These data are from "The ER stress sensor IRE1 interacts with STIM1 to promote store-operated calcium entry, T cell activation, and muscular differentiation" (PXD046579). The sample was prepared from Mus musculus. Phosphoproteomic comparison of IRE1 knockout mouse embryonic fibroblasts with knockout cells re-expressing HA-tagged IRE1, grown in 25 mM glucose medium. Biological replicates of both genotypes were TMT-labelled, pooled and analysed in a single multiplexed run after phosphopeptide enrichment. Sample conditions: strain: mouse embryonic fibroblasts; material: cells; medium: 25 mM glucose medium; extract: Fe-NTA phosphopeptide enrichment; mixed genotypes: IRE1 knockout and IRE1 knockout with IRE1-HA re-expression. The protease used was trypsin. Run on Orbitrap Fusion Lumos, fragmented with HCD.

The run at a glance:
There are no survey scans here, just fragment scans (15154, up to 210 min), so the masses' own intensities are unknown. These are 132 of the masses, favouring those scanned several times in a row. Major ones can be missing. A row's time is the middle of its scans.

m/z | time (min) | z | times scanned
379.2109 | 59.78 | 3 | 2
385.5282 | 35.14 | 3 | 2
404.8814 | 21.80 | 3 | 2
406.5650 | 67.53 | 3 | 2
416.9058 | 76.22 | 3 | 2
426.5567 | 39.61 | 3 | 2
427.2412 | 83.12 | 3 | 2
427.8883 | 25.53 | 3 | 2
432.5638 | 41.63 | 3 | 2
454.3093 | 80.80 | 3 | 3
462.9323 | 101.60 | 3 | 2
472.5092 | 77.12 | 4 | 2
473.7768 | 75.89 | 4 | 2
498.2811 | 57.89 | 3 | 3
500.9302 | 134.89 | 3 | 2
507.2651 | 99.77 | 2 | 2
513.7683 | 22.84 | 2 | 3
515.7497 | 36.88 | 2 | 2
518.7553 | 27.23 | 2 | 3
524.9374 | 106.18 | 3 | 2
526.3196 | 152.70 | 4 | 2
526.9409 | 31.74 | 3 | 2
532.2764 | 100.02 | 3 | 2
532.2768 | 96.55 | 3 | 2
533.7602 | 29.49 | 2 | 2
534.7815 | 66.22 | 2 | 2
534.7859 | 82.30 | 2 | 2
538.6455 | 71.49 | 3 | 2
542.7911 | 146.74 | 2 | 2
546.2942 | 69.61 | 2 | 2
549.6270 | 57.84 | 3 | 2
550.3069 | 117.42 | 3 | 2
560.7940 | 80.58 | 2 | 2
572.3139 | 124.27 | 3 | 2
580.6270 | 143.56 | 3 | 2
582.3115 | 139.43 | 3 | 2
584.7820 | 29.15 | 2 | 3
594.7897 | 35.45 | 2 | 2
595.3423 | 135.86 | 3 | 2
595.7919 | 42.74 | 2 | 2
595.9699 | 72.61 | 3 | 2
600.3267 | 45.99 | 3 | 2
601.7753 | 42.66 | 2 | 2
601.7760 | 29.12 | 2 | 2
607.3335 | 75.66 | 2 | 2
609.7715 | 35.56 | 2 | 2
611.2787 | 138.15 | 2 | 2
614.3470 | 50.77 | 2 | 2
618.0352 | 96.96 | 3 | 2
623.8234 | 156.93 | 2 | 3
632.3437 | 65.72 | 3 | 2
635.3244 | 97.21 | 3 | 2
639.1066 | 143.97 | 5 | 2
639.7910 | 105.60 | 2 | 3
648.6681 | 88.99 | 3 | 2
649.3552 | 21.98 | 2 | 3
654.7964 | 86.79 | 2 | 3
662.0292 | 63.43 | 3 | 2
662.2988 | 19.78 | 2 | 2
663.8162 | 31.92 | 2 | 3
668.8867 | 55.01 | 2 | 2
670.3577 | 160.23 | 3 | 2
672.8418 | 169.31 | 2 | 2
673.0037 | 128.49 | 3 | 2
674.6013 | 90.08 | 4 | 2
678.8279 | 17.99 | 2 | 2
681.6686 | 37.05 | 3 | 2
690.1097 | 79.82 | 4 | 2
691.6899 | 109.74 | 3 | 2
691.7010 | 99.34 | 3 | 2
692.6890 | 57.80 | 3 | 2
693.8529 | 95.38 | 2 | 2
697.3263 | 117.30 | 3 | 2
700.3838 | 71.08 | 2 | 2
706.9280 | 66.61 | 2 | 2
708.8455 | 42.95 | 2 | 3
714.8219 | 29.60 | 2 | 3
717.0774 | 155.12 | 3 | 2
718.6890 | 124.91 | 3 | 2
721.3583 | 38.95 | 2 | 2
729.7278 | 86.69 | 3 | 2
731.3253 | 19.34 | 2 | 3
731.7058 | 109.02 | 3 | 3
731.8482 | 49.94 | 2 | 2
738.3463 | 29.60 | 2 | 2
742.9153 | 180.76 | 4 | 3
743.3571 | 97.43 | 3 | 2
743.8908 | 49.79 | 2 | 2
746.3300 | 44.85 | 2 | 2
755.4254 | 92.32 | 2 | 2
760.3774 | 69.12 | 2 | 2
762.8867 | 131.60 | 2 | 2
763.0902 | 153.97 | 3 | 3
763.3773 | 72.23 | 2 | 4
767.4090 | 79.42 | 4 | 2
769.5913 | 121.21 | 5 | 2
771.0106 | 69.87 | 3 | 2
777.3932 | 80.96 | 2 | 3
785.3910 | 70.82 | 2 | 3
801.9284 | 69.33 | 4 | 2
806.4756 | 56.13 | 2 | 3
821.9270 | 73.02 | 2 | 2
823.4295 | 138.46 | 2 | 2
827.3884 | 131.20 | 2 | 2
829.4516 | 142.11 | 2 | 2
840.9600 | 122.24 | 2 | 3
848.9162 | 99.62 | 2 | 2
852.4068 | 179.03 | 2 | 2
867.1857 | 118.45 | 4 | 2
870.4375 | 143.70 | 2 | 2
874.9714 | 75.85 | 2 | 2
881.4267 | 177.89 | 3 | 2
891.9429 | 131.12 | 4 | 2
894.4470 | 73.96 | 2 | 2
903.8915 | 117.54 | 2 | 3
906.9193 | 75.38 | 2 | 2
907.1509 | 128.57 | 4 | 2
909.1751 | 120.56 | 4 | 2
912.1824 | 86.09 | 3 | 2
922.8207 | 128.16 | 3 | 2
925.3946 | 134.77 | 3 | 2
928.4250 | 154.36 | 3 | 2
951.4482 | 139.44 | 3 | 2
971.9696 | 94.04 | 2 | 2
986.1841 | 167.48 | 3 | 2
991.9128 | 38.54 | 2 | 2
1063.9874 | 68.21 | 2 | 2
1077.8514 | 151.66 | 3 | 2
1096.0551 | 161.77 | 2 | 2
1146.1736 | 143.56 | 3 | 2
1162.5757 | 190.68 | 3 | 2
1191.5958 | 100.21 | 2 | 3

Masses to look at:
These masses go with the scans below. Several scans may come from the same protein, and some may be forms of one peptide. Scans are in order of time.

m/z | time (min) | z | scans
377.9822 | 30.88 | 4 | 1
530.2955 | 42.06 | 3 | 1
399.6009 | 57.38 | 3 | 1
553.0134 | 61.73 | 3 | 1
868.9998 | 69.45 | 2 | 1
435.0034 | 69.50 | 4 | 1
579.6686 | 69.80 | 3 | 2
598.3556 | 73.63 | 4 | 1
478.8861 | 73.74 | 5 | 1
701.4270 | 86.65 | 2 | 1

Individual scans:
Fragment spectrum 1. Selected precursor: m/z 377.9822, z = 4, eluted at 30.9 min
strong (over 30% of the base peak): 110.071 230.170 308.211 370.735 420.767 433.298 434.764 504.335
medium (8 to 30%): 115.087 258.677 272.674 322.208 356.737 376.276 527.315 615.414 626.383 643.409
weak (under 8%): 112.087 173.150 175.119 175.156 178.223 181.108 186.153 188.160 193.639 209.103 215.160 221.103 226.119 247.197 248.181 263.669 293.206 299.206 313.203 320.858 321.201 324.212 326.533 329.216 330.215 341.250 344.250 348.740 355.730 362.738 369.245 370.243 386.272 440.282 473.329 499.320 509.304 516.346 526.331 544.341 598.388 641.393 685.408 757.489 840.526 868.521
Suggested sequence: [TMT6plex]-RASVPQHAGK[TMT6plex]
Est. probability: 99%
Protein: Nucleolar and coiled-body phosphoprotein 1 (Nolc1, E9Q5C9)
Identified fragments:
* 110.071 = imm. H
* 112.087 = imm. R-NH3
* 181.108 = HA-CO internal
* 193.639 = b1++
* 209.103 = HA internal
* 226.119 = PQ internal
* 230.170 = whole tag
* 263.669 = b3-H2O++
* 272.674 = b3++
* 313.203 = b4-H2O++
* 321.201 = y4++
* 322.208 = b4++
* 370.735 = b5++
* 376.276 = y1
* 386.272 = b1
* 433.298 = y2
* 434.764 = b6++
* 440.282 = b2-NH3
* 504.335 = y3
* 516.346 = a3
* 526.331 = b3-H2O
* 527.315 = b3-NH3
* 544.341 = b3
* 615.414 = a4
* 626.383 = b4-NH3
* 641.393 = y4
* 643.409 = b4
* 840.526 = a6
* 868.521 = b6

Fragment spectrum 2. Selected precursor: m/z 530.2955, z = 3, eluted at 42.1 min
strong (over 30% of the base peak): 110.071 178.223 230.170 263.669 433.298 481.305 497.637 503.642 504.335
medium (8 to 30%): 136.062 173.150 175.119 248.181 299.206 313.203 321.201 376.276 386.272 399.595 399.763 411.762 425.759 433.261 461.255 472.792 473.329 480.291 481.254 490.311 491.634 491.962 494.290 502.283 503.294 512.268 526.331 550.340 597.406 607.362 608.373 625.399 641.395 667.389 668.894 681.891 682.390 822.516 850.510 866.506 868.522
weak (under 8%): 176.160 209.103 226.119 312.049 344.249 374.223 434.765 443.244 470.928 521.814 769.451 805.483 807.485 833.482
Against scan 1, this peptide measures about 79.96 Da heavier. The peaks in common include that scan's b1, y1, y2, y3, y4 and y4++.
Suggested sequence: [TMT6plex]-RAS[Phospho]VPQHAGK[TMT6plex]
Est. probability: 99%
Protein: Nucleolar and coiled-body phosphoprotein 1 (Nolc1, E9Q5C9)
Identified fragments:
* 110.071 = imm. H
* 230.170 = whole tag
* 263.669 = b3-H3PO4++
* 313.203 = b4-H3PO4++
* 321.201 = y4++
* 376.276 = y1
* 386.272 = b1
* 425.759 = b6-H3PO4++
* 433.298 = y2
* 494.290 = b7-H3PO4++
* 497.637 = p-H3PO4+++
* 504.335 = y3
* 526.331 = b3-H3PO4
* 625.399 = b4-H3PO4
* 641.395 = y4
* 769.451 = y5
* 850.510 = b6-H3PO4
* 866.506 = y6

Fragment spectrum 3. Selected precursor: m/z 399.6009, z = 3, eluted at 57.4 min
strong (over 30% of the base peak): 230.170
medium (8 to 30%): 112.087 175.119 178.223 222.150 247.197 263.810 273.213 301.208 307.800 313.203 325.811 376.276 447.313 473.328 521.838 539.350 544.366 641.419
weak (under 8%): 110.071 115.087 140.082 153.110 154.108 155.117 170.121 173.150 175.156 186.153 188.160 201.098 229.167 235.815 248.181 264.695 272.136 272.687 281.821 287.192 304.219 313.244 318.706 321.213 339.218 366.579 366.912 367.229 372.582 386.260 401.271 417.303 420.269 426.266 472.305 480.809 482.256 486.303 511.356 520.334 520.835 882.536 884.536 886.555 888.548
Suggested sequence: [TMT6plex]-AVRPPAK[TMT6plex]
Est. probability: 99%
Protein: Nucleolar and coiled-body phosphoprotein 1 (Nolc1, E9Q5C9)
Identified fragments:
* 112.087 = imm. R-NH3
* 230.170 = whole tag
* 272.687 = y3++
* 273.213 = a1
* 301.208 = b1
* 318.706 = b4-NH3++
* 321.213 = y4++
* 367.229 = b5-NH3++
* 376.276 = y1
* 447.313 = y2
* 539.350 = b3-NH3
* 544.366 = y3
* 641.419 = y4

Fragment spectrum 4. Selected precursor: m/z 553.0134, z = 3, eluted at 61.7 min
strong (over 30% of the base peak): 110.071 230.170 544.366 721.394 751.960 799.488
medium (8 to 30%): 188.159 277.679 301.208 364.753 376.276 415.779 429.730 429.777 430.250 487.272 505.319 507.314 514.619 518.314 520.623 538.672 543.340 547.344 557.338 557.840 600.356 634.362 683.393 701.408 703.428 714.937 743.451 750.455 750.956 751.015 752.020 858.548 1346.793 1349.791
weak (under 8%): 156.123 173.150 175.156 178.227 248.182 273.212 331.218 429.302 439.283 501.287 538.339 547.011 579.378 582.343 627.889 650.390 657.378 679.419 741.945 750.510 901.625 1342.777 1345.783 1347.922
Suggested sequence: [TMT6plex]-AEAK[TMT6plex]PGTPAK[TMT6plex]
Est. probability: 99%
Protein: Nucleolar and coiled-body phosphoprotein 1 (Nolc1, E9Q5C9)
Identified fragments:
* 230.170 = whole tag
* 273.212 = a1
* 301.208 = b1
* 376.276 = y1
* 429.302 = y2-H2O
* 429.777 = b4++
* 430.250 = b2
* 501.287 = b3
* 544.366 = y3
* 547.011 = p-H2O+++
* 547.344 = p-NH3+++
* 557.338 = b7++
* 799.488 = y6
* 858.548 = b4

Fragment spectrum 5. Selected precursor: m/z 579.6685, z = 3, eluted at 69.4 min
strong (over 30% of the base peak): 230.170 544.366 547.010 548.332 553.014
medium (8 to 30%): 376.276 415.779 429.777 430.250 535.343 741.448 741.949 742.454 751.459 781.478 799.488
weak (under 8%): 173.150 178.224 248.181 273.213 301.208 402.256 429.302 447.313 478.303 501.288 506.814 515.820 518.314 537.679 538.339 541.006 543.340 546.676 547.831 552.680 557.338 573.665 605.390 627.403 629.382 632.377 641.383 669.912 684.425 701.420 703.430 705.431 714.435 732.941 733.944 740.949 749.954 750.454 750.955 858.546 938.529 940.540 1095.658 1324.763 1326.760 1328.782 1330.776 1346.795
Compared with scan 4, this peptide measures about 79.97 Da heavier. Shared peaks include that scan's b1, b2, b3, b4, b4++, y1 and y3.
Suggested sequence: [TMT6plex]-AEAK[TMT6plex]PGT[Phospho]PAK[TMT6plex]
Est. probability: 99%
Protein: Nucleolar and coiled-body phosphoprotein 1 (Nolc1, E9Q5C9)
Identified fragments:
* 230.170 = whole tag
* 273.213 = a1
* 301.208 = b1
* 376.276 = y1
* 402.256 = a2
* 429.302 = y2-H2O
* 429.777 = b4++
* 430.250 = b2
* 447.313 = y2
* 478.303 = b5++
* 501.288 = b3
* 506.814 = b6++
* 544.366 = y3
* 547.010 = p-H3PO4+++
* 548.332 = b7-H3PO4++
* 573.665 = p-H2O+++
* 605.390 = y8-H3PO4++
* 627.403 = y4-H3PO4
* 632.377 = b9-H3PO4++
* 669.912 = y9-H3PO4++
* 684.425 = y5-H3PO4
* 781.478 = y6-H3PO4
* 858.546 = b4
* 1095.658 = b7-H3PO4

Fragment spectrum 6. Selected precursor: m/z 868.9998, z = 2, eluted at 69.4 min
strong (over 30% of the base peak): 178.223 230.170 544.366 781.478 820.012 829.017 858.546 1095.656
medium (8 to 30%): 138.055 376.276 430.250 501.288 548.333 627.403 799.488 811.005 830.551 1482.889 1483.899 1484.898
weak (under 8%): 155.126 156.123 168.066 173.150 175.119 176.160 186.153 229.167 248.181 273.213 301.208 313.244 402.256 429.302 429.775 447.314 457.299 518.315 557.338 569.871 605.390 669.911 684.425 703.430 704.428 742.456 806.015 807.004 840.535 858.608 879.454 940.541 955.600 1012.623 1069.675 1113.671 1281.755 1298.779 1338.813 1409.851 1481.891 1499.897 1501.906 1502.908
Same neutral mass as scan 5, at another charge and at about the same time. Recurring here: scan 5's b1, b2, b3, b4, y1, y2 and y3.
Suggested sequence: [TMT6plex]-AEAK[TMT6plex]PGT[Phospho]PAK[TMT6plex]
Est. probability: 99%
Protein: Nucleolar and coiled-body phosphoprotein 1 (Nolc1, E9Q5C9)
Identified fragments:
* 230.170 = whole tag
* 273.213 = a1
* 301.208 = b1
* 376.276 = y1
* 402.256 = a2
* 429.302 = y2-H2O
* 430.250 = b2
* 447.314 = y2
* 501.288 = b3
* 544.366 = y3
* 548.333 = b7-H3PO4++
* 569.871 = y7-H3PO4++
* 605.390 = y8-H3PO4++
* 627.403 = y4-H3PO4
* 669.911 = y9-H3PO4++
* 684.425 = y5-H3PO4
* 781.478 = y6-H3PO4
* 820.012 = p-H3PO4++
* 830.551 = a4
* 840.535 = b4-H2O
* 858.546 = b4
* 879.454 = y6
* 955.600 = b5
* 1012.623 = b6
* 1095.656 = b7-H3PO4
* 1338.813 = y9-H3PO4

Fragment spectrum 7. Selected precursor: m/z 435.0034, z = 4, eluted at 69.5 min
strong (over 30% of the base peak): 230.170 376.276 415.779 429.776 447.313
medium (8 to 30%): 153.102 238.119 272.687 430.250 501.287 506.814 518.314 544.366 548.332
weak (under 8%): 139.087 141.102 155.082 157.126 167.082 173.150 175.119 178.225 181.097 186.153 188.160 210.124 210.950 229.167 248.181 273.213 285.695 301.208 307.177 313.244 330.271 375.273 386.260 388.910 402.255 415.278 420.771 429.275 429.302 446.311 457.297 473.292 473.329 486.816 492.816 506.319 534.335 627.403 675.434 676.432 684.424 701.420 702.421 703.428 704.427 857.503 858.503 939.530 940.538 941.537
Same neutral mass as scan 6, in a different charge state and at about the same time. Shared peaks include scan 6's b1, b2, b3, y1, y2 and y3.
Suggested sequence: [TMT6plex]-AEAK[TMT6plex]PGT[Phospho]PAK[TMT6plex]
Est. probability: 99%
Protein: Nucleolar and coiled-body phosphoprotein 1 (Nolc1, E9Q5C9)
Identified fragments:
* 155.082 = PG internal
* 230.170 = whole tag
* 272.687 = y3++
* 273.213 = a1
* 301.208 = b1
* 376.276 = y1
* 402.255 = a2
* 420.771 = b4-H2O++
* 429.302 = y2-H2O
* 429.776 = b4++
* 430.250 = b2
* 447.313 = y2
* 473.292 = a3
* 501.287 = b3
* 506.814 = b6++
* 544.366 = y3
* 548.332 = b7-H3PO4++
* 627.403 = y4-H3PO4
* 684.424 = y5-H3PO4

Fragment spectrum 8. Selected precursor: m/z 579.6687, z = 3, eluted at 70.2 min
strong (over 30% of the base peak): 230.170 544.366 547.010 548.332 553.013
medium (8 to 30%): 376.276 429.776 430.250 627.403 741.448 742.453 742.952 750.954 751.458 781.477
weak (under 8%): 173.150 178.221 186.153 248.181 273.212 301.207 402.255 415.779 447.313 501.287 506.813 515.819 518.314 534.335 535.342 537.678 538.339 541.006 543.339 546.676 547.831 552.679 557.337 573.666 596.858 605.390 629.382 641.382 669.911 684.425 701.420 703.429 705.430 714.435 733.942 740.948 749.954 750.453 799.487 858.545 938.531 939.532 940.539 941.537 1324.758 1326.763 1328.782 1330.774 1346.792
The same neutral mass as scan 7, in a different charge state. Recurring here: scan 7's b1, b2, b3, b4++, b6++, y1, y2 and y3.
Suggested sequence: [TMT6plex]-AEAK[TMT6plex]PGT[Phospho]PAK[TMT6plex]
Est. probability: 99%
Protein: Nucleolar and coiled-body phosphoprotein 1 (Nolc1, E9Q5C9)
Identified fragments:
* 230.170 = whole tag
* 273.212 = a1
* 301.207 = b1
* 376.276 = y1
* 402.255 = a2
* 429.776 = b4++
* 430.250 = b2
* 447.313 = y2
* 501.287 = b3
* 506.813 = b6++
* 544.366 = y3
* 547.010 = p-H3PO4+++
* 548.332 = b7-H3PO4++
* 573.666 = p-H2O+++
* 596.858 = b8-H3PO4++
* 605.390 = y8-H3PO4++
* 627.403 = y4-H3PO4
* 669.911 = y9-H3PO4++
* 684.425 = y5-H3PO4
* 781.477 = y6-H3PO4
* 858.545 = b4

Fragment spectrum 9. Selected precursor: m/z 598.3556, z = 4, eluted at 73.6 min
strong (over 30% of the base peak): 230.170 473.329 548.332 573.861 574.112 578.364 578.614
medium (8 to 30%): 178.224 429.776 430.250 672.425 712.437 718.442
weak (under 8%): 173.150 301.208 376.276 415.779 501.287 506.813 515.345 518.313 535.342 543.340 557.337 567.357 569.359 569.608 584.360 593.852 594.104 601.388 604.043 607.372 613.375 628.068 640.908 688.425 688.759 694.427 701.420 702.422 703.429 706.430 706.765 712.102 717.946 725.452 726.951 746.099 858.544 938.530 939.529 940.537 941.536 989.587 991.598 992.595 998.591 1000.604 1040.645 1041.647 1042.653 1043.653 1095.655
Compared with scan 6, this peptide measures about 653.41 Da heavier. The peaks in common include that scan's b1, b2, b3, b4 and y1.
Suggested sequence: [TMT6plex]-AEAK[TMT6plex]PGT[Phospho]PAK[TMT6plex]AQPK[TMT6plex]
Est. probability: 99%
Protein: Nucleolar and coiled-body phosphoprotein 1 (Nolc1, E9Q5C9)
Identified fragments:
* 230.170 = whole tag
* 301.208 = b1
* 376.276 = y1
* 429.776 = b4++
* 430.250 = b2
* 473.329 = y2
* 501.287 = b3
* 506.813 = b6++
* 515.345 = y5++
* 548.332 = b7-H3PO4++
* 573.861 = p-H3PO4++++
* 574.112 = p-H3PO4++++ isotope
* 584.360 = y3-NH3
* 593.852 = p-H2O++++
* 594.104 = p-NH3++++
* 601.388 = y3
* 640.908 = y8-H3PO4++
* 672.425 = y4
* 717.946 = y10-H3PO4++
* 725.452 = PAK[TMT6plex]AQ internal
* 858.544 = b4
* 1095.655 = b7-H3PO4

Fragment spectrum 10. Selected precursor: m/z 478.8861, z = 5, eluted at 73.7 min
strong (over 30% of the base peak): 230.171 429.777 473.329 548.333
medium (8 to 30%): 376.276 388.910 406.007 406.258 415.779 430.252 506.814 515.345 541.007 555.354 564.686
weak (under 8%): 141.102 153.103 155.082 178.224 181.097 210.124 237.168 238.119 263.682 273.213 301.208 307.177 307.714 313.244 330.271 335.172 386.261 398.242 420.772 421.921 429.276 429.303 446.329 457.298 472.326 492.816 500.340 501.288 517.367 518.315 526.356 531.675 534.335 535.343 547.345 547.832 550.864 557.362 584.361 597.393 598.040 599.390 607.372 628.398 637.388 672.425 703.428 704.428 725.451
The same neutral mass as scan 9, in a different charge state and at about the same time. The peaks in common include that scan's b2, b3, b4++, b6++, y1, y2, y4 and y5++.
Suggested sequence: [TMT6plex]-AEAK[TMT6plex]PGT[Phospho]PAK[TMT6plex]AQPK[TMT6plex]
Est. probability: 99%
Protein: Nucleolar and coiled-body phosphoprotein 1 (Nolc1, E9Q5C9)
Identified fragments:
* 155.082 = PG internal
* 230.171 = whole tag
* 237.168 = y2++
* 273.213 = a1
* 301.208 = b1
* 376.276 = y1
* 420.772 = b4-H2O++
* 429.303 = AK[TMT6plex] internal
* 429.777 = b4++
* 430.252 = b2
* 473.329 = y2
* 500.340 = AK[TMT6plex]A internal
* 501.288 = b3
* 506.814 = b6++
* 515.345 = y5++
* 526.356 = AK[TMT6plex]P internal
* 548.333 = b7-H3PO4++
* 550.864 = y6++
* 557.362 = K[TMT6plex]AQ internal
* 584.361 = y3-NH3
* 597.393 = PAK[TMT6plex]A internal
* 599.390 = y7++
* 628.398 = AK[TMT6plex]AQ internal
* 672.425 = y4
* 725.451 = PAK[TMT6plex]AQ internal

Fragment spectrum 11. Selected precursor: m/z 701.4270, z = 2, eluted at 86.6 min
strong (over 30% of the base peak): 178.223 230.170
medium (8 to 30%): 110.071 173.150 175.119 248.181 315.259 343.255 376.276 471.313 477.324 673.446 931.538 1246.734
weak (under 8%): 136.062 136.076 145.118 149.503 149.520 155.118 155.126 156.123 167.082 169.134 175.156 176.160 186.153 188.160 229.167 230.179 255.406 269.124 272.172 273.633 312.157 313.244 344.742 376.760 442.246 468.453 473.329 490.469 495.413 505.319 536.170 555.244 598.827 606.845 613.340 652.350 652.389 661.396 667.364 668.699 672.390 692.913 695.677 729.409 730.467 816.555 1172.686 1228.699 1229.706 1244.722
Suggested sequence: [TMT6plex]-LQSNGPVTK[TMT6plex]
Est. probability: 99%
Protein: Nucleolar and coiled-body phosphoprotein 1 (Nolc1, E9Q5C9)
Identified fragments:
* 230.170 = whole tag
* 269.124 = NGP internal
* 315.259 = a1
* 343.255 = b1
* 376.276 = y1
* 471.313 = b2
* 477.324 = y2
* 672.390 = b4
* 673.446 = y4
* 692.913 = p-NH3++
* 729.409 = b5
* 730.467 = y5
* 931.538 = y7

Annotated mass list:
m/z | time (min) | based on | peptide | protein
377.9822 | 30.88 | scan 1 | [TMT6plex]-RASVPQHAGK[TMT6plex] | Nolc1
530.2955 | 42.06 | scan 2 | [TMT6plex]-RAS[Phospho]VPQHAGK[TMT6plex] | Nolc1
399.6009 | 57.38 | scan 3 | [TMT6plex]-AVRPPAK[TMT6plex] | Nolc1
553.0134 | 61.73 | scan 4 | [TMT6plex]-AEAK[TMT6plex]PGTPAK[TMT6plex] | Nolc1
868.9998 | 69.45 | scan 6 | [TMT6plex]-AEAK[TMT6plex]PGT[Phospho]PAK[TMT6plex] | Nolc1
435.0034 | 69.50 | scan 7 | [TMT6plex]-AEAK[TMT6plex]PGT[Phospho]PAK[TMT6plex] | Nolc1
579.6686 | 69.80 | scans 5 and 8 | [TMT6plex]-AEAK[TMT6plex]PGT[Phospho]PAK[TMT6plex] | Nolc1
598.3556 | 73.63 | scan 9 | [TMT6plex]-AEAK[TMT6plex]PGT[Phospho]PAK[TMT6plex]AQPK[TMT6plex] | Nolc1
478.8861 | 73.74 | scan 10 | [TMT6plex]-AEAK[TMT6plex]PGT[Phospho]PAK[TMT6plex]AQPK[TMT6plex] | Nolc1
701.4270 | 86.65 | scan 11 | [TMT6plex]-LQSNGPVTK[TMT6plex] | Nolc1

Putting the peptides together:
- Scans 1, 2, 3, 4, 5, 6, 7, 8, 9, 10 and 11: 5 peptides of Nucleolar and coiled-body phosphoprotein 1 (Nolc1, E9Q5C9). These scans cover residues 69-77, 114-123, 161-167 and 206-219 of its 702 residues.